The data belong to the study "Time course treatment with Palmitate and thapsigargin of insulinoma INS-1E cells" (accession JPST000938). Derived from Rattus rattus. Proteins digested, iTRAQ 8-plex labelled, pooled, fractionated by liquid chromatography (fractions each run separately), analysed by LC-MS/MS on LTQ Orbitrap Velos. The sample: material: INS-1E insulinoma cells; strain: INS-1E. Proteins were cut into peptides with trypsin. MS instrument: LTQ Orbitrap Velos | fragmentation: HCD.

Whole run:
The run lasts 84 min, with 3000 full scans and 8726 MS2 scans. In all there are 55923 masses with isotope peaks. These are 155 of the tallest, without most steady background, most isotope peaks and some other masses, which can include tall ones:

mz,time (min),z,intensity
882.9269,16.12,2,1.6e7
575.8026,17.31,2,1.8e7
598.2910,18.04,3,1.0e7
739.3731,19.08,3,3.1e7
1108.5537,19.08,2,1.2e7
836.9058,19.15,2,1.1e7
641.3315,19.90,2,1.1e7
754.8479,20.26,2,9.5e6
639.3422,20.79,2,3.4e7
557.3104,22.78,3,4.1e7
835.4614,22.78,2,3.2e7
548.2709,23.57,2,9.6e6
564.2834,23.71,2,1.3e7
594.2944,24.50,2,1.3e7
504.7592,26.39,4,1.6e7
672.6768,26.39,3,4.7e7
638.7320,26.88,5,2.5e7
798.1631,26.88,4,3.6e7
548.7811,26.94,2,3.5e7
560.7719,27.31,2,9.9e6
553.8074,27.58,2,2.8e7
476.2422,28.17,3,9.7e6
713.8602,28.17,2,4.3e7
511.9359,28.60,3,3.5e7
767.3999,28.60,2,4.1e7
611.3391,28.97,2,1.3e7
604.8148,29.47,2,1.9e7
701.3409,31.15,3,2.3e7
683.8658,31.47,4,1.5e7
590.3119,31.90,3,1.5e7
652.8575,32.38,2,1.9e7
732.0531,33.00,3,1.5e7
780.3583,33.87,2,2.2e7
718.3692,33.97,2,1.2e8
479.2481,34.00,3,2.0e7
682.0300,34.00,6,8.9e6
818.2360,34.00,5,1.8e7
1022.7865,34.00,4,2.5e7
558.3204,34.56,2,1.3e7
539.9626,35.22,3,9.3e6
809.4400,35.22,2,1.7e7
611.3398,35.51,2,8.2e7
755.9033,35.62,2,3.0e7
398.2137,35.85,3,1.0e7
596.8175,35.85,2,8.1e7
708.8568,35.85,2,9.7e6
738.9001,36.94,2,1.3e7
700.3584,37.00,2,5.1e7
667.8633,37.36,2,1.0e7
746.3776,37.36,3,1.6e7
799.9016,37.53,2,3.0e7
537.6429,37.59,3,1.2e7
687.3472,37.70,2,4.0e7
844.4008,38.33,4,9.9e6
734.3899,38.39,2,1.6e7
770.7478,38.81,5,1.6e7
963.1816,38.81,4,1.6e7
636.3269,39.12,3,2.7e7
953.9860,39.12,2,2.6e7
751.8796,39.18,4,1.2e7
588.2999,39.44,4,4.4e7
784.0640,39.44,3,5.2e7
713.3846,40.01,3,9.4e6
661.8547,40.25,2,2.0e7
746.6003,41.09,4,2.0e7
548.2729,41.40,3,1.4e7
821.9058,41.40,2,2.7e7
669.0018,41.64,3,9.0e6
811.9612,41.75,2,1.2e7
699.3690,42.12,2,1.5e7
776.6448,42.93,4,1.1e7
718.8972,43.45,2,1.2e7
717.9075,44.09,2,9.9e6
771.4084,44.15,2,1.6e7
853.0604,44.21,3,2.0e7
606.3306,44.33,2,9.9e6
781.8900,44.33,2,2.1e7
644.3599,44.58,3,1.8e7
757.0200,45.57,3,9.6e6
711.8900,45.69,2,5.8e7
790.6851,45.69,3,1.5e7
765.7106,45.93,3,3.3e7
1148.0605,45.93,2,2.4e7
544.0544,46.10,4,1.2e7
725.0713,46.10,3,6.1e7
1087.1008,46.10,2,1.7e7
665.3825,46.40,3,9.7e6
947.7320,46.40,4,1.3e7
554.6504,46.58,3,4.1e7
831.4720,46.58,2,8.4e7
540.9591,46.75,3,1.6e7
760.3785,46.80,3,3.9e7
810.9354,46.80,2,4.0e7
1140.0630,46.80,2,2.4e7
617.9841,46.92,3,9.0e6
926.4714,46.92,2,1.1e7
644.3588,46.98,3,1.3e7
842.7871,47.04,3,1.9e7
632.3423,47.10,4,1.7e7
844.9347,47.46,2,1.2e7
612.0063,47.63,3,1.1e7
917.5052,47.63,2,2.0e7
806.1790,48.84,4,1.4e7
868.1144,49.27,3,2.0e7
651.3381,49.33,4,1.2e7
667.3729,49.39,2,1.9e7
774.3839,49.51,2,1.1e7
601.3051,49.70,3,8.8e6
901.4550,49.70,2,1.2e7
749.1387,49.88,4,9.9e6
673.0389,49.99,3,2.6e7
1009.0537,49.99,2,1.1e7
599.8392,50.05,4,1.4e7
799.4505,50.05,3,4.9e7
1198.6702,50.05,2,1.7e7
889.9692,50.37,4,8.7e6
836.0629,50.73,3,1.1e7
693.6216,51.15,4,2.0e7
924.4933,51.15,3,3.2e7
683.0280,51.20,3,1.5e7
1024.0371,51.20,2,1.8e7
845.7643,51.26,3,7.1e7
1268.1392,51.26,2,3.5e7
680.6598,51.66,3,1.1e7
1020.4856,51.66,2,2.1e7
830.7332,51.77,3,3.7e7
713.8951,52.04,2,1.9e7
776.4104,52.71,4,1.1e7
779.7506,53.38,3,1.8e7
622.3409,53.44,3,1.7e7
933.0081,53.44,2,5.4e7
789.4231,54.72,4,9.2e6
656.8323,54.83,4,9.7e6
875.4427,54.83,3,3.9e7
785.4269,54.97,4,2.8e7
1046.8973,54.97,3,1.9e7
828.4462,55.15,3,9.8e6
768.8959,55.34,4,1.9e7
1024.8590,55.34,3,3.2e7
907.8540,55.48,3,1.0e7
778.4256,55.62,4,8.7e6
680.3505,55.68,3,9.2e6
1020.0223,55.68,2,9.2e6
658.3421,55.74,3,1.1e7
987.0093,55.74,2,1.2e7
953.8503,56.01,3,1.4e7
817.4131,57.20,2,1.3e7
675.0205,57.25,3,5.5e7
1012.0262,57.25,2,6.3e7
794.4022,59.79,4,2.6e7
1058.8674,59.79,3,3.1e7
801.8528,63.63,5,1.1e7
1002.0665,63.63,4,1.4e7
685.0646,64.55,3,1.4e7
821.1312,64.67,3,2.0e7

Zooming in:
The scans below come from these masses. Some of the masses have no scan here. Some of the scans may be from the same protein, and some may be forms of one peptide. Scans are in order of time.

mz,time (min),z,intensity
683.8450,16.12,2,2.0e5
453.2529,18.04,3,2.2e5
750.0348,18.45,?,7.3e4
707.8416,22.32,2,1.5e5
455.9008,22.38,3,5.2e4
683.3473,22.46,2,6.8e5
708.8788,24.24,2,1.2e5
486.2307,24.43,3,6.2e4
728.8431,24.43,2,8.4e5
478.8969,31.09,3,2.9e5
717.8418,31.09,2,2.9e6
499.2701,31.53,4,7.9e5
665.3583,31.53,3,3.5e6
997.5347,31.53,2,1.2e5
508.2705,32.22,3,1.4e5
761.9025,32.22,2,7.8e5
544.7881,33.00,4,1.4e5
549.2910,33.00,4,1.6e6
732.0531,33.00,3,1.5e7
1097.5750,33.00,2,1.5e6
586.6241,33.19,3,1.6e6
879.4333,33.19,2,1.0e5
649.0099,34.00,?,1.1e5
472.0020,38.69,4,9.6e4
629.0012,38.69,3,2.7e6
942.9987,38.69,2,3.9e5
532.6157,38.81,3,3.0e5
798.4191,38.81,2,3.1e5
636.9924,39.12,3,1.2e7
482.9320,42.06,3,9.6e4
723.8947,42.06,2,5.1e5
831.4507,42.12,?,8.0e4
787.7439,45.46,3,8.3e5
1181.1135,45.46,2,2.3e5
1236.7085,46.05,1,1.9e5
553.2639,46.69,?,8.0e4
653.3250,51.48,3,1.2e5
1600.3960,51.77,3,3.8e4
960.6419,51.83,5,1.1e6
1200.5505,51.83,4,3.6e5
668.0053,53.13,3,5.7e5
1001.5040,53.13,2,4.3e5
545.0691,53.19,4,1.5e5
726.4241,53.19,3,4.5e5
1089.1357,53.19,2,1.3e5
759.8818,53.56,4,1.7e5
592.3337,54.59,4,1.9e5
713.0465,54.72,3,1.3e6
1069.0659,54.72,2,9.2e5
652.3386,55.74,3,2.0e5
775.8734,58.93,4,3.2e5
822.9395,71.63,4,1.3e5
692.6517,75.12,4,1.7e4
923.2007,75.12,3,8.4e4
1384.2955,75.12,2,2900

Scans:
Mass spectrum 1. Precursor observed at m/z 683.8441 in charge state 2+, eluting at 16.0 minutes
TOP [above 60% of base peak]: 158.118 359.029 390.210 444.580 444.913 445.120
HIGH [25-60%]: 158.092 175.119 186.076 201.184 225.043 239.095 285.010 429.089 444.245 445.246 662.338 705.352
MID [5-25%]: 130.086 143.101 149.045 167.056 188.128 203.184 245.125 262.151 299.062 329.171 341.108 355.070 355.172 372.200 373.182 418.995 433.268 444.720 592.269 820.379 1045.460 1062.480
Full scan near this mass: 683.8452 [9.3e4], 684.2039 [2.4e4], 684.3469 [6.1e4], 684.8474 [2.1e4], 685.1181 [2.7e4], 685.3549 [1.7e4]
Marked peaks: 158.09 [y1-NH3] | 175.12 [y1] | 245.13 [y2-NH3] | 262.15 [y2] | 372.20 [y3-H2O] | 373.18 [y3-NH3] | 390.21 [y3] | 433.27 [b1] | 592.27 [y5] | 662.34 [b3] | 705.35 [y6] | 820.38 [y7]
Hits:
1. (+304.21)-QNDLSDQSR: 0.99
Protein: Ankyrin repeat domain 27 (Ankrd27, A0A8I5ZNY3, Rattus norvegicus)

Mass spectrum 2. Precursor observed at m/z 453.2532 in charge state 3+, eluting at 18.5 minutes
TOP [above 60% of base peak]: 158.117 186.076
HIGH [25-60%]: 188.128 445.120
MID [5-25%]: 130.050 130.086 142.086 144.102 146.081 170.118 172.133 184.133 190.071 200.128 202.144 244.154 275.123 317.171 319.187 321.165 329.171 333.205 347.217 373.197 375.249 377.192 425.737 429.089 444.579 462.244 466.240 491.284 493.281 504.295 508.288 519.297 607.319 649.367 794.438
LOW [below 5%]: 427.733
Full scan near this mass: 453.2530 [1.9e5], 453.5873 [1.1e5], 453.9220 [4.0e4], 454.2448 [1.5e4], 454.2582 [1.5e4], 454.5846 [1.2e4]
Marked peaks: nothing assigned
Hits: no confident match

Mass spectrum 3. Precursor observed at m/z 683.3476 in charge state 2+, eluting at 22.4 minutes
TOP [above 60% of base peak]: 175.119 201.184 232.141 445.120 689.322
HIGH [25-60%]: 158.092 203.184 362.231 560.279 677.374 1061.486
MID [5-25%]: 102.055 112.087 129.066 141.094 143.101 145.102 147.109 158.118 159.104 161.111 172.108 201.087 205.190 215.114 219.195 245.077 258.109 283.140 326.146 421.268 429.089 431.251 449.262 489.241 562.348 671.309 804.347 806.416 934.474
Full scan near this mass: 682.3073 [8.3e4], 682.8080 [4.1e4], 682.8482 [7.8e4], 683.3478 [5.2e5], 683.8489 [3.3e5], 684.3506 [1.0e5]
Marked peaks: 102.06 [immonium E] | 112.09 [immonium R-NH3] | 129.07 [internal AG] | 158.09 [y1-NH3] | 175.12 [y1] | 201.09 [internal EA] | 215.11 [y2-NH3] | 232.14 [y2] | 245.08 [internal DE] | 258.11 [internal EAG] | 362.23 [b1] | 421.27 [a2] | 431.25 [b2-H2O] | 449.26 [b2] | 489.24 [y5] | 560.28 [y6] | 562.35 [b3] | 671.31 [y7-H2O] | 677.37 [b4] | 689.32 [y7] | 804.35 [y8] | 806.42 [b5] | 934.47 [b7]
Hits:
1. (+304.21)-GSLDEAGAEGR: 0.99
Protein: DENN domain containing 6A (Dennd6a, D4A544, Rattus norvegicus)

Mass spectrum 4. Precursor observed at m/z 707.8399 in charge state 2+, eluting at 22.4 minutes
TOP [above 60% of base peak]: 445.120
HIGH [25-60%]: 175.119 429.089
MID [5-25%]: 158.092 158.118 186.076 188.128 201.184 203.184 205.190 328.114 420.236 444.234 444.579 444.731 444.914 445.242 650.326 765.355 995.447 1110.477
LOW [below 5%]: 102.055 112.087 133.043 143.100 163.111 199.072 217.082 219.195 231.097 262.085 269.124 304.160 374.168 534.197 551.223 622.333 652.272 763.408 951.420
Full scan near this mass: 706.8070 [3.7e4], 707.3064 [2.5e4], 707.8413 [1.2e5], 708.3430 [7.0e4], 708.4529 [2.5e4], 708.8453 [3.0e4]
Marked peaks: 102.06 [immonium E] | 112.09 [immonium R-NH3] | 133.04 [immonium C(cam)] | 158.09 [y1-NH3] | 175.12 [y1] | 304.16 [y2] | 374.17 [y3-NH3] | 420.24 [b1] | 534.20 [y4-NH3] | 551.22 [y4] | 622.33 [a3] | 650.33 [b3] | 652.27 [y5] | 763.41 [b4] | 765.36 [y6] | 995.45 [y8]
Hits:
1. (+304.21)-DTEITC(+57.02)SER: 0.99
Protein: Epithelial cell adhesion molecule (Epcam, O55159, Rattus norvegicus)

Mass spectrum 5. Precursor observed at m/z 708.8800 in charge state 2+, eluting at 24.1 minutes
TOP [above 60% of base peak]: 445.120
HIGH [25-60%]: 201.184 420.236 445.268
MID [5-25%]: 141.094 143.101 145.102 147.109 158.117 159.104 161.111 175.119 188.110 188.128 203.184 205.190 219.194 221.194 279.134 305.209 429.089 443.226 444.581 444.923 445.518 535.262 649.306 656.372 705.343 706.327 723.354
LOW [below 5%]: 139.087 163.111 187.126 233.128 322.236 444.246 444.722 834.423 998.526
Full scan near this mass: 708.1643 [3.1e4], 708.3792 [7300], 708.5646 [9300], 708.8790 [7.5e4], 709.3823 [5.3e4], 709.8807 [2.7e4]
Marked peaks: nothing assigned
Hits: unknown

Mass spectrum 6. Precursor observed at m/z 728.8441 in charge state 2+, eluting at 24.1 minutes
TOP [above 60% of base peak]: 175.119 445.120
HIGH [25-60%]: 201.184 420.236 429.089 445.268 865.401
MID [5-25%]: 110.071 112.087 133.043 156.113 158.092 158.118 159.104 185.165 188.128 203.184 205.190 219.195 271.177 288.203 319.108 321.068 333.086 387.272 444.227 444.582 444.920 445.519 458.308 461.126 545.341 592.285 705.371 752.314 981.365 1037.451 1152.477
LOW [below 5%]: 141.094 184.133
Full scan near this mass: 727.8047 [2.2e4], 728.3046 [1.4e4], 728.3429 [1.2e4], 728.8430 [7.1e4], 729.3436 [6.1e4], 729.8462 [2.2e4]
Marked peaks: 112.09 [immonium R-NH3] | 133.04 [immonium C(cam)] | 158.09 [y1-NH3] | 175.12 [y1] | 271.18 [y2-NH3] | 288.20 [y2] | 319.11 [internal C(+57.02)SA] | 333.09 [internal GDC(+57.02)] | 387.27 [y3] | 420.24 [b1] | 458.31 [y4] | 545.34 [y5] | 592.29 [b3] | 705.37 [y6] | 752.31 [b4] | 865.40 [y7] | 981.37 [b6-H2O] | 1037.45 [y9]
Hits:
1. (+304.21)-DGDC(+57.02)C(+57.02)SAVIR: 0.99
Protein: UTP20 small subunit processome component (Utp20, F1LXT3, Rattus norvegicus)

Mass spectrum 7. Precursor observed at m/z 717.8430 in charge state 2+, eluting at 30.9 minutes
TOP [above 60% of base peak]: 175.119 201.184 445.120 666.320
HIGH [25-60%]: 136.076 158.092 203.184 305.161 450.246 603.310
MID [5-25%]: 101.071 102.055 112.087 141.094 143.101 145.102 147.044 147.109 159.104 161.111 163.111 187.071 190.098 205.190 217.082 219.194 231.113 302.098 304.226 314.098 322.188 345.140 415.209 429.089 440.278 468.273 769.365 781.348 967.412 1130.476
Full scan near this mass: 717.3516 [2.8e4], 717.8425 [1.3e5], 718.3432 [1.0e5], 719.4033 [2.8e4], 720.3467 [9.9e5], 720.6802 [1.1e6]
Marked peaks: 101.07 [immonium Q] | 102.06 [immonium E] | 112.09 [immonium R-NH3] | 136.08 [immonium Y] | 158.09 [y1-NH3] | 175.12 [y1] | 187.07 [internal GE] | 217.08 [internal SE] | 302.10 [internal GED] | 305.16 [y2-NH3] | 322.19 [y2] | 345.14 [internal SEQ] | 440.28 [a1] | 450.25 [y3] | 468.27 [b1] | 666.32 [y5] | 769.37 [b4] | 781.35 [y6] | 967.41 [y8]
Hits:
1. (+304.21)-YGEDSEQFR: 0.99
Protein: Renin receptor (Atp6ap2, Q6AXS4, Rattus norvegicus)

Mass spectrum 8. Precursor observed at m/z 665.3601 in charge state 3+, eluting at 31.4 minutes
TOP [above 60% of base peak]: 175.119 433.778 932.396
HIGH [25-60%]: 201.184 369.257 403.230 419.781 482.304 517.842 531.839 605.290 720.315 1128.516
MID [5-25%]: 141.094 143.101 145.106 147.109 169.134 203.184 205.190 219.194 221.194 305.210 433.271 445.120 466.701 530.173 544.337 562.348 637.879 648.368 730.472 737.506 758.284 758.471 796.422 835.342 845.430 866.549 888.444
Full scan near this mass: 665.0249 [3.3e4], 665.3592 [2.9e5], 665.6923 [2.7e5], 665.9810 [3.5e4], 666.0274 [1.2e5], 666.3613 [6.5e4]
Marked peaks: 175.12 [y1] | 305.21 [tag ion] | 369.26 [b1^2] | 403.23 [y3] | 433.78 [b2^2] | 466.70 [y8^2] | 482.30 [b3^2] | 530.17 [internal PDDSD] | 531.84 [b4^2] | 605.29 [y5] | 637.88 [b6^2] | 720.32 [y6] | 737.51 [b1] | 796.42 [b9^2] | 835.34 [y7] | 866.55 [b2] | 932.40 [y8] | 1128.52 [y10]
Hits:
1. (+304.21)-K(+304.21)EPVPDDSDLDR: 0.99
Protein: Cytoplasmic dynein 1 intermediate chain 1 (Dync1i1, Q63100, Rattus norvegicus)

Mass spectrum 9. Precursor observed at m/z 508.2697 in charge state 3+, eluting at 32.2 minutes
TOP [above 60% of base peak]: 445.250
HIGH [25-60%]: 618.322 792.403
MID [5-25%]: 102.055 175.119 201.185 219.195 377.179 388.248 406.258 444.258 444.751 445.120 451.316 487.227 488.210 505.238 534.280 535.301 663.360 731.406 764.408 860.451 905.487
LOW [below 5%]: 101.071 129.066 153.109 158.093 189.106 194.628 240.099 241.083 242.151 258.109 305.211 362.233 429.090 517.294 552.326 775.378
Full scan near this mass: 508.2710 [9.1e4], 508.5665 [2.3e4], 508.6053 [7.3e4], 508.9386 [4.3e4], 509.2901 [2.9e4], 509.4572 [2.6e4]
Marked peaks: 101.07 [immonium Q] | 102.06 [immonium E] | 158.09 [y1-NH3] | 175.12 [y1] | 240.10 [internal EQ-H2O] | 242.15 [internal IQ] | 258.11 [internal EQ] | 305.21 [tag ion] | 377.18 [y3] | 406.26 [b1] | 487.23 [y4-H2O] | 488.21 [y4-NH3] | 505.24 [y4] | 517.29 [b2-H2O] | 535.30 [b2] | 618.32 [y5] | 663.36 [b3] | 731.41 [y6] | 764.41 [a4] | 775.38 [b4-NH3] | 792.40 [b4] | 860.45 [y7] | 905.49 [b5]
Hits:
1. (+304.21)-TEQEIIQSDR: 0.99
Protein: Tuftelin-interacting protein 11 (Tfip11, Q5U2Y6, Rattus norvegicus)

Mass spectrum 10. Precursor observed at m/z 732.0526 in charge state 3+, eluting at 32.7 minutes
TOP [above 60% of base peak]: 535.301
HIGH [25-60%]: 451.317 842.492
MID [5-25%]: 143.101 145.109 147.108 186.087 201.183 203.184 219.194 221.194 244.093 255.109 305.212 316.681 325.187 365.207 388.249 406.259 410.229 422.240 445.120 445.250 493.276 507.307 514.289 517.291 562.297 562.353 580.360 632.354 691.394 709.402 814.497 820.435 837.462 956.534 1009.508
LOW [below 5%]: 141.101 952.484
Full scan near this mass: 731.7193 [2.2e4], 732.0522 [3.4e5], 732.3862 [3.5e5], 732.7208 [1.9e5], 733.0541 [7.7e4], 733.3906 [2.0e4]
Marked peaks: 186.09 [internal NA] | 244.09 [internal DQ] | 305.21 [tag ion] | 325.19 [internal PLN] | 406.26 [b1] | 410.23 [y4-H2O^2] | 422.24 [internal PPLN] | 451.32 [y1] | 493.28 [internal PPLNA] | 507.31 [a2] | 517.29 [b2-H2O] | 535.30 [b2] | 562.35 [y2-H2O] | 580.36 [y2] | 632.35 [b3] | 691.39 [y3-H2O] | 709.40 [y3] | 814.50 [a5] | 820.44 [y4-NH3] | 837.46 [y4] | 842.49 [b5] | 952.48 [y5] | 956.53 [b6] | 1009.51 [y6]
Hits:
1. (+304.21)-TEPPLNASAGDQEEK(+304.21): 0.99
Protein: Hypoxia up-regulated protein 1 (Hyou1, Q63617, Rattus norvegicus)

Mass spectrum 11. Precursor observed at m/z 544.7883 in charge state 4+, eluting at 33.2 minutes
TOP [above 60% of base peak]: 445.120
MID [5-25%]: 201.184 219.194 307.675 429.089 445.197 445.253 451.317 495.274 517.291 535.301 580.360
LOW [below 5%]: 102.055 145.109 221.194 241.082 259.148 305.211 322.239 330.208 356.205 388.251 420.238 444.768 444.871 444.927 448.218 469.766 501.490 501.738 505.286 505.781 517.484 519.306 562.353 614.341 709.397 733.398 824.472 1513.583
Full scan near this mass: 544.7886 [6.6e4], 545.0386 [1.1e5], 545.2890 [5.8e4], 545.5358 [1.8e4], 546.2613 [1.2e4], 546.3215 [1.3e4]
Relative to scan 10, this peptide measures about 18.01 Da lighter. The peaks in common include scan 10's y1, y2 and y3. Moved by the same mass: scan 10's b1 to 388.25, b2 to 517.29, b3 to 614.34, b5 to 824.47.
Marked peaks: 102.06 [immonium E] | 305.21 [tag ion] | 388.25 [b1] | 451.32 [y1] | 517.29 [b2] | 562.35 [y2-H2O] | 580.36 [y2] | 614.34 [b3] | 709.40 [y3] | 824.47 [b5]
Hits:
1. (+304.21)-T(-18.01)EPPLNASAGDQEEK(+304.21): 0.80
2. (+304.21)-TE(-18.01)PPLNASAGDQEEK(+304.21): 0.10
Protein: Hypoxia up-regulated protein 1 (Hyou1, Q63617, Rattus norvegicus)

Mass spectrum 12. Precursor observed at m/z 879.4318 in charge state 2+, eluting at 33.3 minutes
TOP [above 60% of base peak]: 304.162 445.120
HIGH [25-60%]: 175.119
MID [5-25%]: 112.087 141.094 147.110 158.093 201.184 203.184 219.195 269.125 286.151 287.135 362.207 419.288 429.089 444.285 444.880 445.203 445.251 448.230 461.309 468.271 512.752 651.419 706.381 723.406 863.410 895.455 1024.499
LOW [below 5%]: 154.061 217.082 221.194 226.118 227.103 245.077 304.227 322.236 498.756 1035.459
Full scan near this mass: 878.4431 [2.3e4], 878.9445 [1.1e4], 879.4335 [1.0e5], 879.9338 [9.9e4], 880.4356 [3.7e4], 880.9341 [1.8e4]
Marked peaks: 112.09 [immonium R-NH3] | 158.09 [y1-NH3] | 175.12 [y1] | 217.08 [internal TD] | 245.08 [internal DE] | 286.15 [y2-H2O] | 287.14 [y2-NH3] | 304.16 [y2] | 461.31 [b1] | 512.75 [b6^2] | 706.38 [b3-NH3] | 723.41 [b3] | 863.41 [y7] | 895.46 [b5] | 1024.50 [b6] | 1035.46 [y9]
Hits:
1. (+304.21)-RFDGDELTTDER: 0.99
Protein: Zinc finger ZZ-type and EF-hand domain containing 1 (Zzef1, D3ZG78, Rattus norvegicus)

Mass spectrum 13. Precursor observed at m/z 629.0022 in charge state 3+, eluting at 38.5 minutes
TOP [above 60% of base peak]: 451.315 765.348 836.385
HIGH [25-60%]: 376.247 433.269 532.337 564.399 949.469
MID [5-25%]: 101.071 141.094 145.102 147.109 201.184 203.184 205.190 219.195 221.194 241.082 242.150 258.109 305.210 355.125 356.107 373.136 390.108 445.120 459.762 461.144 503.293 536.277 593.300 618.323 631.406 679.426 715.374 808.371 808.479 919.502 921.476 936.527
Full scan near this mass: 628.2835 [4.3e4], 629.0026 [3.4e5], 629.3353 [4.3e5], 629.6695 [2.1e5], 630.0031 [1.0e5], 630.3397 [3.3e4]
Marked peaks: 101.07 [immonium Q] | 242.15 [internal IQ] | 258.11 [internal QE] | 305.21 [tag ion] | 355.13 [internal QED-H2O] | 373.14 [internal QED] | 376.25 [b1] | 390.11 [internal C(+57.02)GGD] | 451.32 [y1] | 459.76 [y5-H2O^2] | 536.28 [b2] | 564.40 [y2] | 593.30 [b3] | 679.43 [y3] | 765.35 [b5] | 836.39 [b6] | 919.50 [y5-NH3] | 921.48 [a7] | 936.53 [y5] | 949.47 [b7]
Hits:
1. (+304.21)-AC(+57.02)GGDAIQEDLK(+304.21): 0.99
Protein: Capping protein regulator and myosin 1 linker 1 (Carmil1, A0A8I6A2B1, Rattus norvegicus)

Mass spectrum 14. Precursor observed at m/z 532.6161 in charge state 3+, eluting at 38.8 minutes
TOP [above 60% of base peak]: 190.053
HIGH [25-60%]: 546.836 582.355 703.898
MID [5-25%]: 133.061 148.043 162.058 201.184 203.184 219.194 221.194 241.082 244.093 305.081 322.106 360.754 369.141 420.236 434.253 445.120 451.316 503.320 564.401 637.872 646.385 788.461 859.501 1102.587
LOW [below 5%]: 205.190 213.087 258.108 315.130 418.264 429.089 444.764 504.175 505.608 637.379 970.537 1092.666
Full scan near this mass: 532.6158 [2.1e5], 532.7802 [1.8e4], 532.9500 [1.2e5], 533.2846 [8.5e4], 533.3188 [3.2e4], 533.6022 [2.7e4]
Marked peaks: 162.06 [a1] | 190.05 [b1] | 241.08 [b2-CH4SO] | 244.09 [internal DQ] | 305.08 [b2] | 315.13 [internal DQA] | 360.75 [y3^2] | 369.14 [b3-CH4SO] | 418.26 [y4^2] | 451.32 [y1] | 503.32 [y6^2] | 504.18 [b4] | 546.84 [y7^2] | 564.40 [y2] | 582.36 [y8^2] | 637.38 [y9-H2O^2] | 637.87 [y9-NH3^2] | 646.39 [y9^2] | 703.90 [y10^2] | 1092.67 [y7]
Hits:
1. (+42.01)-M(+15.99)DQASGLDRLK(+304.21): 0.99
Protein: Isoform 3 of Voltage-dependent L-type calcium channel subunit beta-2 (Cacnb2, Q8VGC3-3, Rattus norvegicus)

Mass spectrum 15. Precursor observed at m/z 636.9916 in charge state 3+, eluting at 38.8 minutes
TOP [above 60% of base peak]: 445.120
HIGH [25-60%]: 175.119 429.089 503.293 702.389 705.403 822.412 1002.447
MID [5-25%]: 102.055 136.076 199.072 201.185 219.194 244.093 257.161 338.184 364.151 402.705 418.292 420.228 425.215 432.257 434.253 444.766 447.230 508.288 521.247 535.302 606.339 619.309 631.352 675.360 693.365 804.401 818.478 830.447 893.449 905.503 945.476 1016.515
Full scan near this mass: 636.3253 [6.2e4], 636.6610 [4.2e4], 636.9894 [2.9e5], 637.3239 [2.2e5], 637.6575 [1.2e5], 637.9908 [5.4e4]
Marked peaks: 102.06 [immonium E] | 175.12 [y1] | 244.09 [internal ADG] | 432.26 [y4] | 434.25 [b1] | 503.29 [y5] | 535.30 [b2] | 606.34 [b3] | 631.35 [y6] | 675.36 [b4-H2O] | 693.37 [b4] | 702.39 [y7] | 804.40 [b5-H2O] | 822.41 [b5] | 830.45 [y9] | 893.45 [b6] | 945.48 [y10] | 1016.52 [y11]
Hits:
1. (+304.21)-ETASEAADGAAQASGLR: 0.99
Protein: Nucleoprotein TPR (Tpr, A0A8L2UNA6, Rattus norvegicus)

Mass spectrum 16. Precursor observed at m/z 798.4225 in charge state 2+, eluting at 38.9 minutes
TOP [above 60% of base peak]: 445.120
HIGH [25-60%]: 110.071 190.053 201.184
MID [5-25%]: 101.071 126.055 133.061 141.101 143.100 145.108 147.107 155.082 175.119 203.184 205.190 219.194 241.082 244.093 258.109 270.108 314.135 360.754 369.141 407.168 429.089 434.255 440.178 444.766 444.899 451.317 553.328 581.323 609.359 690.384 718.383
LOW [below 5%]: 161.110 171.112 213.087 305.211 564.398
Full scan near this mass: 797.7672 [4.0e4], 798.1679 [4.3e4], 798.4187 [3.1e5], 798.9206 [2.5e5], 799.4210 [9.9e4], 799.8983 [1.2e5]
The same neutral mass as scan 14, in a different charge state and at about the same time. Recurring here: that scan's b1, y1 and y2.
Marked peaks: 101.07 [immonium Q] | 190.05 [b1] | 241.08 [b2-CH4SO] | 305.21 [tag ion] | 369.14 [b3-CH4SO] | 440.18 [b4-CH4SO] | 451.32 [y1] | 564.40 [y2]
Hits:
1. (+42.01)-M(+15.99)DQASGLDRLK(+304.21): 0.90
Protein: Isoform 3 of Voltage-dependent L-type calcium channel subunit beta-2 (Cacnb2, Q8VGC3-3, Rattus norvegicus)

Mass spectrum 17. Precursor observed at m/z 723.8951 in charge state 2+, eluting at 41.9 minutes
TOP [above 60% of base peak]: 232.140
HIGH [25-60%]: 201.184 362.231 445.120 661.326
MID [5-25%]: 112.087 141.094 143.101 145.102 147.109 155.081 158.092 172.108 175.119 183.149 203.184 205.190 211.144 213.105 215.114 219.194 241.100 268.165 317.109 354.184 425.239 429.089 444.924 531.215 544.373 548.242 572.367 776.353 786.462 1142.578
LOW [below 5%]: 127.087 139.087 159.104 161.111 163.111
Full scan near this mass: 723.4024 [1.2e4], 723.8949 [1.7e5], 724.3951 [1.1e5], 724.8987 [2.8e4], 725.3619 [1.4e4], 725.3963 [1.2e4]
Marked peaks: 112.09 [immonium R-NH3] | 158.09 [y1-NH3] | 175.12 [y1] | 183.15 [internal PL-CO] | 211.14 [internal PL] | 215.11 [y2-NH3] | 232.14 [y2] | 317.11 [internal GSGD] | 362.23 [b1] | 425.24 [internal PLVD] | 531.22 [y6-NH3] | 544.37 [a3] | 548.24 [y6] | 572.37 [b3] | 661.33 [y7] | 776.35 [y8] | 786.46 [b5]
Hits:
1. (+304.21)-GPLVDIGSGDGR: 0.99
Protein: ATP synthase subunit C lysine N-methyltransferase (Atpsckmt, D3ZLY0, Rattus norvegicus)

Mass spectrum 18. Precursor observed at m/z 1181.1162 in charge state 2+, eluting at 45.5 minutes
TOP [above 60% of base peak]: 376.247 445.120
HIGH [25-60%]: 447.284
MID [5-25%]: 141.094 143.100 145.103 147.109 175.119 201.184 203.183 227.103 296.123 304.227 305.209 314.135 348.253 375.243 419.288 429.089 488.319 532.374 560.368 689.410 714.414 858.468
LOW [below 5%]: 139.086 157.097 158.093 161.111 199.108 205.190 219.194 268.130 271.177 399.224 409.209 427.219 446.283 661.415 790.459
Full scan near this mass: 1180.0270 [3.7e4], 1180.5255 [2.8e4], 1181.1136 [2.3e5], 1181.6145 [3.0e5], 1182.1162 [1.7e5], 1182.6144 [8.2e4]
Marked peaks: 158.09 [y1-NH3] | 175.12 [y1] | 199.11 [internal TP] | 227.10 [internal PE] | 271.18 [y2-NH3] | 296.12 [internal SPE-H2O] | 305.21 [tag ion] | 314.14 [internal SPE] | 348.25 [a1] | 376.25 [b1] | 419.29 [a2] | 427.22 [internal PESL] | 447.28 [b2] | 488.32 [y4] | 532.37 [a3] | 560.37 [b3] | 661.42 [a4] | 689.41 [b4] | 714.41 [y6] | 790.46 [b5] | 858.47 [y8]
Hits:
1. (+304.21)-AALETPSTQGQDGSPESLIR: 0.90
Protein: Cullin-9 (Cul9, A0A0G2K652, Rattus norvegicus)

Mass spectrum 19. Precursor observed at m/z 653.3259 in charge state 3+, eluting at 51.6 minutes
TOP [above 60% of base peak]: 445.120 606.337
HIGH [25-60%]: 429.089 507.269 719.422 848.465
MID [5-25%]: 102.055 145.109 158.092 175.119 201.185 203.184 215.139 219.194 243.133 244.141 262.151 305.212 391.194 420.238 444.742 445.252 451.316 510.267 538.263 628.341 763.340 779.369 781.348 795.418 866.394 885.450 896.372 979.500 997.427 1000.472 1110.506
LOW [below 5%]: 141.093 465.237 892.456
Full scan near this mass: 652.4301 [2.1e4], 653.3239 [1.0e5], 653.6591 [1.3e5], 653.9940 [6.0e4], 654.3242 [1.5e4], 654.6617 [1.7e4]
Marked peaks: nothing assigned
Hits: none found

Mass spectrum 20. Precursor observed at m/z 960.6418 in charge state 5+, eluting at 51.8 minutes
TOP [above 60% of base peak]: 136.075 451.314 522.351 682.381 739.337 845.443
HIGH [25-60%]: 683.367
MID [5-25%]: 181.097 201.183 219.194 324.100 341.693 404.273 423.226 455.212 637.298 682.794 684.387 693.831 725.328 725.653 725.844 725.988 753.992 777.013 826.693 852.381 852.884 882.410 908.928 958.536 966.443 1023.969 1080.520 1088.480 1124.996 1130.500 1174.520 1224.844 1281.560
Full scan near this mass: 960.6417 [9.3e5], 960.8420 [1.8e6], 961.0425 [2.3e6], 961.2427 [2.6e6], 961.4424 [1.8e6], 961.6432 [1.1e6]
Marked peaks: 136.08 [immonium Y] | 324.10 [internal YC(+57.02)] | 341.69 [y3^2] | 404.27 [b1] | 423.23 [y4^2] | 451.31 [y1] | 455.21 [internal PELD] | 522.35 [y2] | 682.38 [y3] | 682.79 [b9^2] | 739.34 [b10^2] | 845.44 [y4] | 852.38 [b12^2] | 852.88 [b12^2 iso1] | 882.41 [b5] | 908.93 [b13^2] | 958.54 [y5] | 966.44 [b14^2]
Hits:
1. (+304.21)-VSM(+15.99)EDAHNC(+57.02)IPELDNETAM(+15.99)FSVYDGHGGEEVALYC(+57.02)AK(+304.21): 0.90
Protein: Protein phosphatase 1G (Ppm1g, F1LNI5, Rattus norvegicus)

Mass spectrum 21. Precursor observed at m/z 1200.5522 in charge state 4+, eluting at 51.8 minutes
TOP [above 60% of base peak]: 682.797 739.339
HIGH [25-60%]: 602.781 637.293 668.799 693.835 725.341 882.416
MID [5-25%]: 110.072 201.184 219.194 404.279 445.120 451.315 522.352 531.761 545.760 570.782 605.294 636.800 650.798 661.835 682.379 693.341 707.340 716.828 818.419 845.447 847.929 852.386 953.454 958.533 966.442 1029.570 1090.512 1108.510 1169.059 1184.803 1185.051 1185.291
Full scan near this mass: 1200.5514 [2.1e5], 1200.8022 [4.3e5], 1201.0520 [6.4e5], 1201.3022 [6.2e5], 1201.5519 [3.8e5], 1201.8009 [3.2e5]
Same neutral mass as scan 20, in a different charge state and at about the same time. Shared peaks include scan 20's b10^2, b12^2, b14^2, y1, y2, y3, y4 and y5.
Marked peaks: 110.07 [immonium H] | 404.28 [b1] | 451.32 [y1] | 522.35 [y2] | 545.76 [b7^2] | 602.78 [b8^2] | 682.38 [y3] | 682.80 [b9^2] | 739.34 [b10^2] | 818.42 [b5-CH4SO] | 845.45 [y4] | 847.93 [y13^2] | 852.39 [b12^2] | 882.42 [b5] | 953.45 [b6] | 958.53 [y5] | 966.44 [b14^2] | 1029.57 [y6] | 1090.51 [b7]
Hits:
1. (+304.21)-VSM(+15.99)EDAHNC(+57.02)IPELDNETAM(+15.99)FSVYDGHGGEEVALYC(+57.02)AK(+304.21): 0.90
Protein: Protein phosphatase 1G (Ppm1g, F1LNI5, Rattus norvegicus)

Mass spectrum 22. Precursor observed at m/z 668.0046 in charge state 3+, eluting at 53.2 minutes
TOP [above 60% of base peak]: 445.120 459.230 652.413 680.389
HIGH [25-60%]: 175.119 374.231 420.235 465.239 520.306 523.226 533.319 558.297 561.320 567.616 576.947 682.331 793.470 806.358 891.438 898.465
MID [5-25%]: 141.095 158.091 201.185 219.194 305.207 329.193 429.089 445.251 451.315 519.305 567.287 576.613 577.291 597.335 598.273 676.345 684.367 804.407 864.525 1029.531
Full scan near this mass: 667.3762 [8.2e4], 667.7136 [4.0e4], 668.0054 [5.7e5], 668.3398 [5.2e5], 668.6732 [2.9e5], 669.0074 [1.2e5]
Marked peaks: 158.09 [y1-NH3] | 175.12 [y1] | 305.21 [tag ion] | 420.24 [b1] | 533.32 [b2] | 561.32 [y4] | 652.41 [a3] | 676.35 [y5] | 680.39 [b3] | 793.47 [b4] | 804.41 [y6] | 864.53 [b5] | 891.44 [y7]
Hits:
1. (+304.21)-DLFLASC(+57.02)SQDC(+57.02)LIR: 0.99
Protein: Elongator complex protein 2 (Elp2, Q496Z0, Rattus norvegicus)

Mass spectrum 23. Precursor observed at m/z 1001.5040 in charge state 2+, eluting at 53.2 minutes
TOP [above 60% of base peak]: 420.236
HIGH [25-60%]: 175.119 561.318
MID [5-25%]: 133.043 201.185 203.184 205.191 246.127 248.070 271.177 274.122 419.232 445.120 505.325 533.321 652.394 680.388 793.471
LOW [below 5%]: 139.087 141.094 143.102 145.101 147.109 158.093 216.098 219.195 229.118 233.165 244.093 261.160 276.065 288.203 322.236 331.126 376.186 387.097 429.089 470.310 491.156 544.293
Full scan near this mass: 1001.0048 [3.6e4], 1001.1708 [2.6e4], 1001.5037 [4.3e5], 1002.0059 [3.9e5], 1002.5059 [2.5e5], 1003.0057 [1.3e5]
The same neutral mass as scan 22, in a different charge state and at about the same time. The peaks in common include scan 22's b1, b2, b3, b4, y1 and y4.
Marked peaks: 133.04 [immonium C(cam)] | 158.09 [y1-NH3] | 175.12 [y1] | 216.10 [internal SQ] | 233.17 [internal LF-CO] | 244.09 [internal QD] | 246.13 [internal C(+57.02)L-CO] | 248.07 [internal SC(+57.02)] | 261.16 [internal LF] | 271.18 [y2-NH3] | 274.12 [internal C(+57.02)L] | 276.07 [internal DC(+57.02)] | 288.20 [y2] | 331.13 [internal SQD] | 419.23 [internal FLAS] | 420.24 [b1] | 491.16 [internal C(+57.02)SQD] | 505.33 [a2] | 533.32 [b2] | 544.29 [y4-NH3] | 561.32 [y4] | 652.39 [a3] | 680.39 [b3] | 793.47 [b4]
Hits:
1. (+304.21)-DLFLASC(+57.02)SQDC(+57.02)LIR: 0.99
Protein: Elongator complex protein 2 (Elp2, Q496Z0, Rattus norvegicus)

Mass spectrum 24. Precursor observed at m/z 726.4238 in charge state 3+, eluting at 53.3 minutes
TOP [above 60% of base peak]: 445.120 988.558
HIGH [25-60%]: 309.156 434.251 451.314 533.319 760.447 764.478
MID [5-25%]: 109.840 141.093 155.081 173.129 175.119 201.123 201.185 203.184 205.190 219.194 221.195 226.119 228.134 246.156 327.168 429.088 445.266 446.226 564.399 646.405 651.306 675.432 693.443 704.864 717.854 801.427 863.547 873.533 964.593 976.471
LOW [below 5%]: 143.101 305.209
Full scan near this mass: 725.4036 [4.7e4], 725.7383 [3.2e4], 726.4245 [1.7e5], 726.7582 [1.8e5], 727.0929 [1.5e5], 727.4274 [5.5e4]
Marked peaks: 155.08 [internal PG] | 173.13 [internal TV-CO] | 201.12 [internal TV] | 226.12 [internal PGA] | 228.13 [internal LN] | 305.21 [tag ion] | 327.17 [internal PGAT] | 434.25 [b1] | 451.31 [y1] | 533.32 [b2] | 564.40 [y2] | 646.41 [b3] | 675.43 [y3-H2O] | 693.44 [y3] | 760.45 [b4] | 764.48 [y4] | 863.55 [y5] | 873.53 [b5] | 964.59 [y6] | 988.56 [b6]
Hits:
1. (+304.21)-EVLNLDPGATVAEIK(+304.21): 0.99
Protein: SEC63 homolog, protein translocation regulator (Sec63, A0A8I5ZYJ9, Rattus norvegicus)

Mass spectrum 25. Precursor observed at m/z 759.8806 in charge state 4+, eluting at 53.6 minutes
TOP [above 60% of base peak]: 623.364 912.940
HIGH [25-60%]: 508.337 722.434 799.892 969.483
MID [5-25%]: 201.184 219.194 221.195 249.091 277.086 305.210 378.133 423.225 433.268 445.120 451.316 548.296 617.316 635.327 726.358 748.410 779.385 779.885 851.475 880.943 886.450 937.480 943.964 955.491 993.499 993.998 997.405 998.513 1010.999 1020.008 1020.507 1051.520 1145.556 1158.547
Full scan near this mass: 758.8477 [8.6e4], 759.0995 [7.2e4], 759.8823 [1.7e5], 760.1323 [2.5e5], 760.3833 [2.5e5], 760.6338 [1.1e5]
Marked peaks: 305.21 [tag ion] | 433.27 [b1] | 548.30 [b2] | 617.32 [b3-H2O] | 635.33 [b3] | 748.41 [b4] | 779.39 [y9^2] | 779.89 [y9^2 iso1] | 886.45 [y11^2] | 943.96 [y12^2] | 993.50 [y13^2] | 994.00 [y13^2 iso1] | 997.41 [y7] | 1051.52 [b7]
Hits:
1. (+304.21)-QDSLSSEVDTLK(+304.21)QSC(+57.02)W(+31.99)DLER: 0.35
Protein: Golgin A3 (Golga3, D3ZLD5, Rattus norvegicus), if the peptide is right

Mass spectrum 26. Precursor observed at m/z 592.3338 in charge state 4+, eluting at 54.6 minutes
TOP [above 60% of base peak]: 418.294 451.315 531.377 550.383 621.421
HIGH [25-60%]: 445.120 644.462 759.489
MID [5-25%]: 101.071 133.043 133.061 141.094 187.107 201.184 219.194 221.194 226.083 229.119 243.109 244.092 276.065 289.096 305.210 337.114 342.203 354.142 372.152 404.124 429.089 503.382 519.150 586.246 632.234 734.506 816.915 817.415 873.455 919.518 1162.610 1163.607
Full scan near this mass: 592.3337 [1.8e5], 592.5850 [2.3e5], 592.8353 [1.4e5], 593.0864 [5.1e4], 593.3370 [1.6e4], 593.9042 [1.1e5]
Marked peaks: 101.07 [immonium Q] | 133.04 [immonium C(cam)] | 229.12 [internal LD] | 243.11 [internal NQ] | 244.09 [internal QD] | 276.07 [internal DC(+57.02)] | 289.10 [internal C(+57.02)Q] | 305.21 [tag ion] | 342.20 [internal LLD] | 354.14 [internal ENQ-H2O] | 372.15 [internal ENQ] | 404.12 [internal DC(+57.02)Q] | 418.29 [b1] | 451.32 [y1] | 503.38 [a2] | 519.15 [internal DC(+57.02)QD] | 531.38 [b2] | 550.38 [y2] | 621.42 [y3] | 644.46 [b3] | 734.51 [y4] | 759.49 [b4] | 919.52 [b5] | 1162.61 [b7] | 1163.61 [b7 iso1]
Hits:
1. (+304.21)-LLLDC(+57.02)QDVENQLAVK(+304.21): 0.99
Protein: Nesprin-2 (Syne2, A0A8I5ZNW6, Rattus norvegicus)

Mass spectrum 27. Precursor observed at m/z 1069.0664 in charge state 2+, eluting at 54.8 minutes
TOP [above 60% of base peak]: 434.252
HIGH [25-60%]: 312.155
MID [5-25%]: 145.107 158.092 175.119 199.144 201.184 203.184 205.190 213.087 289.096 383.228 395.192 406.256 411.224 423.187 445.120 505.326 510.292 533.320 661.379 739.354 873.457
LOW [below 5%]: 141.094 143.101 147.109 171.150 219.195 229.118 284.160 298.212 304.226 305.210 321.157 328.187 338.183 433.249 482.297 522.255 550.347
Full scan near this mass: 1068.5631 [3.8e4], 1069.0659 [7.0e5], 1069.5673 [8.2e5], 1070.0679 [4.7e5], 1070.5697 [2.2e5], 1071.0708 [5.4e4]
Marked peaks: 158.09 [y1-NH3] | 171.15 [internal VV-CO] | 175.12 [y1] | 199.14 [internal VV] | 213.09 [internal PD] | 229.12 [internal VE] | 289.10 [internal C(+57.02)Q] | 298.21 [internal VVV] | 305.21 [tag ion] | 312.16 [internal PDV] | 321.16 [y2-NH3] | 328.19 [internal VVE] | 338.18 [y2] | 406.26 [a1] | 411.22 [internal PDVV] | 434.25 [b1] | 505.33 [a2] | 510.29 [internal PDVVV] | 533.32 [b2] | 661.38 [b3] | 739.35 [y5] | 873.46 [b5]
Hits:
1. (+304.21)-EVQPDVVVVELC(+57.02)QYR: 0.99
Protein: TraB domain containing (Trabd, A0ABK0M1Y9, Rattus norvegicus)

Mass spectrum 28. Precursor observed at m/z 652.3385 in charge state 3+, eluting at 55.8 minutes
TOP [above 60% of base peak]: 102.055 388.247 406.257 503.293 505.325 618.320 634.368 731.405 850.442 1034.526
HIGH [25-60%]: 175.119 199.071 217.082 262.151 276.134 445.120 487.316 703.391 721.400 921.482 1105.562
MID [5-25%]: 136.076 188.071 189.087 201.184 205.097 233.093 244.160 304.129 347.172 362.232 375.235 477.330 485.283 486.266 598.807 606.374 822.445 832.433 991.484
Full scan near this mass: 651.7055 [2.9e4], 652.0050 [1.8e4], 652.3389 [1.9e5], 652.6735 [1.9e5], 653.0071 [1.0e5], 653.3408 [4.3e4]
Marked peaks: nothing assigned
Hits: no confident match

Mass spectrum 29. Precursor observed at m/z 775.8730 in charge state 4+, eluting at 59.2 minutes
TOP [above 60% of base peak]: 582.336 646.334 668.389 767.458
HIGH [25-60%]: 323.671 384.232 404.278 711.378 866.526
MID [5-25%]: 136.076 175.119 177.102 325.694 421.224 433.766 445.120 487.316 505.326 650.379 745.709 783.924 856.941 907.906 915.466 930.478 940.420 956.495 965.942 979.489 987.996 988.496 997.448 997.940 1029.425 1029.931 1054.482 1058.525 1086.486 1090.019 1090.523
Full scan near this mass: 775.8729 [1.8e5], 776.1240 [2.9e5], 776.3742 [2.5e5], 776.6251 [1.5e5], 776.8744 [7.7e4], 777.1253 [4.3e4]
Marked peaks: 136.08 [immonium Y] | 175.12 [y1] | 323.67 [y5^2] | 404.28 [b1] | 421.22 [y3] | 487.32 [b2-H2O] | 505.33 [b2] | 582.34 [y5-CH4SO] | 646.33 [y5] | 650.38 [b3-H2O] | 668.39 [b3] | 711.38 [y6-CH4SO] | 767.46 [b4] | 866.53 [b5] | 915.47 [y8-CH4SO] | 1090.02 [b16^2] | 1090.52 [b16^2 iso1]
Hits:
1. (+304.21)-VTYVVLDEADRMFDM(+31.99)GFEPQVM(+15.99)R: 0.25
2. (+304.21)-VTYVVLDEADRM(+31.99)FDMGFEPQVM(+15.99)R: 0.15
Protein: Probable ATP-dependent RNA helicase DDX46 (Ddx46, Q62780, Rattus norvegicus), if the peptide is right

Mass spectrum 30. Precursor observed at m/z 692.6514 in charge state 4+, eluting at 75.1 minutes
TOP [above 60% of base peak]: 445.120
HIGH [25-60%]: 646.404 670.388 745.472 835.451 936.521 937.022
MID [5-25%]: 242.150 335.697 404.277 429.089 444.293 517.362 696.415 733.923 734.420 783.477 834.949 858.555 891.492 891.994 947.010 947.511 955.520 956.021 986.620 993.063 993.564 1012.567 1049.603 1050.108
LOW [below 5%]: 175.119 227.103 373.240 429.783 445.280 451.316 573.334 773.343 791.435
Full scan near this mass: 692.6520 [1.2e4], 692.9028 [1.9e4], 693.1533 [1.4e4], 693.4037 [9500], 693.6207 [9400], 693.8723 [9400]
Marked peaks: 175.12 [y1] | 227.10 [internal PE] | 242.15 [internal LQ] | 335.70 [y6^2] | 404.28 [b1] | 444.29 [y4] | 517.36 [b2] | 573.33 [y5] | 646.40 [b3] | 670.39 [y6] | 733.92 [y13^2] | 745.47 [b4] | 783.48 [y7] | 791.44 [y14^2] | 834.95 [y15^2] | 835.45 [y15^2 iso1] | 858.56 [b5] | 891.49 [y16^2] | 891.99 [y16^2 iso1] | 936.52 [b14^2] | 937.02 [b14^2 iso1] | 947.01 [y17-NH3^2] | 947.51 [y17-NH3^2 iso1] | 955.52 [y17^2] | 986.62 [b6] | 993.06 [b15^2] | 993.56 [y9-H2O] | 1049.60 [b16^2] | 1050.11 [b16^2 iso1]
Hits:
1. (+304.21)-VLEVLQLSDALRDDILPELGVR: 0.99
Protein: Cysteine--tRNA ligase, cytoplasmic (Cars1, A6HYC6, Rattus norvegicus)

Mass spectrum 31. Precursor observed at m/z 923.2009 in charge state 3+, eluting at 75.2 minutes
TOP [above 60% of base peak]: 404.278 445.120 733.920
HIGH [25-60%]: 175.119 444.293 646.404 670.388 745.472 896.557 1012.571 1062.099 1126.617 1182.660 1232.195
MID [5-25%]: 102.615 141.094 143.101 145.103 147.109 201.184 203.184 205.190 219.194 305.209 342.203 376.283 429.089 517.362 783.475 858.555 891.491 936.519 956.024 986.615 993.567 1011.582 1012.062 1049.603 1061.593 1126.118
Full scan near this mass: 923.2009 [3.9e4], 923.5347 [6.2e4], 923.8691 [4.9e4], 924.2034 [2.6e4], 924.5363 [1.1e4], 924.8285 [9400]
The same neutral mass as scan 30, at another charge and at about the same time. Recurring here: scan 30's b14^2, b16^2, y1, y4, y6, y7, y13^2 and y16^2.
Marked peaks: 175.12 [y1] | 305.21 [tag ion] | 342.20 [internal LEV] | 376.28 [a1] | 404.28 [b1] | 444.29 [y4] | 517.36 [b2] | 646.40 [b3] | 670.39 [y6] | 733.92 [y13^2] | 745.47 [b4] | 783.48 [y7] | 858.56 [b5] | 891.49 [y16^2] | 896.56 [y8] | 936.52 [b14^2] | 986.62 [b6] | 993.57 [y9-H2O] | 1011.58 [y9] | 1012.06 [y18^2] | 1012.57 [y18^2 iso1] | 1049.60 [b16^2] | 1061.59 [y19^2] | 1062.10 [y19^2 iso1] | 1126.12 [y20^2] | 1126.62 [y10] | 1182.66 [y21^2]
Hits:
1. (+304.21)-VLEVLQLSDALRDDILPELGVR: 0.99
Protein: Cysteine--tRNA ligase, cytoplasmic (Cars1, A6HYC6, Rattus norvegicus)

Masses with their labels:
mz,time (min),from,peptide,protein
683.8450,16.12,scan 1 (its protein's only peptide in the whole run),(+304.21)-QNDLSDQSR,Ankrd27 (rests on one peptide)
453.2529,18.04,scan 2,no label,-
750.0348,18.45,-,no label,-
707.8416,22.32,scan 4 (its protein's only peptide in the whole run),(+304.21)-DTEITC(+57.02)SER,Epcam (rests on one peptide)
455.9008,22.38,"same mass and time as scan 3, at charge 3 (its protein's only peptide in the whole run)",(+304.21)-GSLDEAGAEGR,Dennd6a (rests on one peptide)
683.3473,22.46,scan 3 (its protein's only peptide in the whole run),(+304.21)-GSLDEAGAEGR,Dennd6a (rests on one peptide)
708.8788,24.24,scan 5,no label,-
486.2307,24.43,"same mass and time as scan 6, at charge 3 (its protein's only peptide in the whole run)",(+304.21)-DGDC(+57.02)C(+57.02)SAVIR,Utp20 (rests on one peptide)
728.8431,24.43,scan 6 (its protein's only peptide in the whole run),(+304.21)-DGDC(+57.02)C(+57.02)SAVIR,Utp20 (rests on one peptide)
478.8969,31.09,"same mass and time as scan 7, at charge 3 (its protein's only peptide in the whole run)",(+304.21)-YGEDSEQFR,Atp6ap2 (rests on one peptide)
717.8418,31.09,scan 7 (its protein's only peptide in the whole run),(+304.21)-YGEDSEQFR,Atp6ap2 (rests on one peptide)
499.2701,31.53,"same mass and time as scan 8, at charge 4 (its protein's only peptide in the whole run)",(+304.21)-K(+304.21)EPVPDDSDLDR,Dync1i1 (rests on one peptide)
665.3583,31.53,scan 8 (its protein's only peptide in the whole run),(+304.21)-K(+304.21)EPVPDDSDLDR,Dync1i1 (rests on one peptide)
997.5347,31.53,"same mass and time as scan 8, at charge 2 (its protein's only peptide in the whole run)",(+304.21)-K(+304.21)EPVPDDSDLDR,Dync1i1 (rests on one peptide)
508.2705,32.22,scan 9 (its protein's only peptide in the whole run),(+304.21)-TEQEIIQSDR,Tfip11 (rests on one peptide)
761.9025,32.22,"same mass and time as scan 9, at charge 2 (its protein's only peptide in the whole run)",(+304.21)-TEQEIIQSDR,Tfip11 (rests on one peptide)
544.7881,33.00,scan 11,(+304.21)-T(-18.01)EPPLNASAGDQEEK(+304.21) (site uncertain),Hyou1
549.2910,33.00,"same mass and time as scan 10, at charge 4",(+304.21)-TEPPLNASAGDQEEK(+304.21),Hyou1
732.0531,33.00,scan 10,(+304.21)-TEPPLNASAGDQEEK(+304.21),Hyou1
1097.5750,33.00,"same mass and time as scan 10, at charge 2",(+304.21)-TEPPLNASAGDQEEK(+304.21),Hyou1
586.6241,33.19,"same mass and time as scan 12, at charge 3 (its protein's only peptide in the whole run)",(+304.21)-RFDGDELTTDER,Zzef1 (rests on one peptide)
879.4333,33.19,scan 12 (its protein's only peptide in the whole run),(+304.21)-RFDGDELTTDER,Zzef1 (rests on one peptide)
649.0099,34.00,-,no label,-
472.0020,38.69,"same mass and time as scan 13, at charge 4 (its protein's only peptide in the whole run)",(+304.21)-AC(+57.02)GGDAIQEDLK(+304.21),Carmil1 (rests on one peptide)
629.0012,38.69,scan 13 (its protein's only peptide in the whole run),(+304.21)-AC(+57.02)GGDAIQEDLK(+304.21),Carmil1 (rests on one peptide)
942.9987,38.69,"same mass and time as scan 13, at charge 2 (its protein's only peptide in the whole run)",(+304.21)-AC(+57.02)GGDAIQEDLK(+304.21),Carmil1 (rests on one peptide)
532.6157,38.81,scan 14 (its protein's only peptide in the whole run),(+42.01)-M(+15.99)DQASGLDRLK(+304.21),Cacnb2 (rests on one peptide)
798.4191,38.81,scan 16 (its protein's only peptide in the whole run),(+42.01)-M(+15.99)DQASGLDRLK(+304.21),Cacnb2 (rests on one peptide)
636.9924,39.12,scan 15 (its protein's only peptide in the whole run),(+304.21)-ETASEAADGAAQASGLR,Tpr (rests on one peptide)
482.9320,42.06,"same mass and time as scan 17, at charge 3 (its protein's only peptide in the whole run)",(+304.21)-GPLVDIGSGDGR,Atpsckmt (rests on one peptide)
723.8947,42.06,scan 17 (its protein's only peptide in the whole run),(+304.21)-GPLVDIGSGDGR,Atpsckmt (rests on one peptide)
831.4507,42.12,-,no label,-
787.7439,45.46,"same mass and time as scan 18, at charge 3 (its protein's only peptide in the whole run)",(+304.21)-AALETPSTQGQDGSPESLIR,Cul9 (rests on one peptide)
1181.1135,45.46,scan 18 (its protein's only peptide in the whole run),(+304.21)-AALETPSTQGQDGSPESLIR,Cul9 (rests on one peptide)
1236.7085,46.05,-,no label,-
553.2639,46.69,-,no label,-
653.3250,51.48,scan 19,no label,-
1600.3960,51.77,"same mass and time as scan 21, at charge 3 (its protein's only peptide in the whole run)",(+304.21)-VSM(+15.99)EDAHNC(+57.02)IPELDNETAM(+15.99)FSVYDGHGGEEVALYC(+57.02)AK(+304.21),Ppm1g (rests on one peptide)
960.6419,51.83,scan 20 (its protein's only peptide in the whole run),(+304.21)-VSM(+15.99)EDAHNC(+57.02)IPELDNETAM(+15.99)FSVYDGHGGEEVALYC(+57.02)AK(+304.21),Ppm1g (rests on one peptide)
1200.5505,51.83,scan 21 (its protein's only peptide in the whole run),(+304.21)-VSM(+15.99)EDAHNC(+57.02)IPELDNETAM(+15.99)FSVYDGHGGEEVALYC(+57.02)AK(+304.21),Ppm1g (rests on one peptide)
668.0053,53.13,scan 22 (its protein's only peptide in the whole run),(+304.21)-DLFLASC(+57.02)SQDC(+57.02)LIR,Elp2 (rests on one peptide)
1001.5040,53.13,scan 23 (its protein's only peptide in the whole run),(+304.21)-DLFLASC(+57.02)SQDC(+57.02)LIR,Elp2 (rests on one peptide)
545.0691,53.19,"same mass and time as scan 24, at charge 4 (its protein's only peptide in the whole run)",(+304.21)-EVLNLDPGATVAEIK(+304.21),Sec63 (rests on one peptide)
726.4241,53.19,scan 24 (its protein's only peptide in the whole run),(+304.21)-EVLNLDPGATVAEIK(+304.21),Sec63 (rests on one peptide)
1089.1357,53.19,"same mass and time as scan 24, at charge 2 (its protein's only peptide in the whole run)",(+304.21)-EVLNLDPGATVAEIK(+304.21),Sec63 (rests on one peptide)
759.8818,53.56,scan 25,(+304.21)-QDSLSSEVDTLK(+304.21)QSC(+57.02)W(+31.99)DLER (only a guess),"Golga3, if the peptide is right"
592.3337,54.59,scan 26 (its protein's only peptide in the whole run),(+304.21)-LLLDC(+57.02)QDVENQLAVK(+304.21),Syne2 (rests on one peptide)
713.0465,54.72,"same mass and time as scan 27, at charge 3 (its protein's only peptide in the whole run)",(+304.21)-EVQPDVVVVELC(+57.02)QYR,Trabd (rests on one peptide)
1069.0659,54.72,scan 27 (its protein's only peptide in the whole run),(+304.21)-EVQPDVVVVELC(+57.02)QYR,Trabd (rests on one peptide)
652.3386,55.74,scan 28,no label,-
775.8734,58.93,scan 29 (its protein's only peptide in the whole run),(+304.21)-VTYVVLDEADRMFDM(+31.99)GFEPQVM(+15.99)R (only a guess),"Ddx46, if the peptide is right (rests on one peptide)"
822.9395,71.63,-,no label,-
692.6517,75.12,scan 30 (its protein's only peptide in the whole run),(+304.21)-VLEVLQLSDALRDDILPELGVR,Cars1 (rests on one peptide)
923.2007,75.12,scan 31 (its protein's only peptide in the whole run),(+304.21)-VLEVLQLSDALRDDILPELGVR,Cars1 (rests on one peptide)
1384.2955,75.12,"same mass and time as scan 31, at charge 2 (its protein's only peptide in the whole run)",(+304.21)-VLEVLQLSDALRDDILPELGVR,Cars1 (rests on one peptide)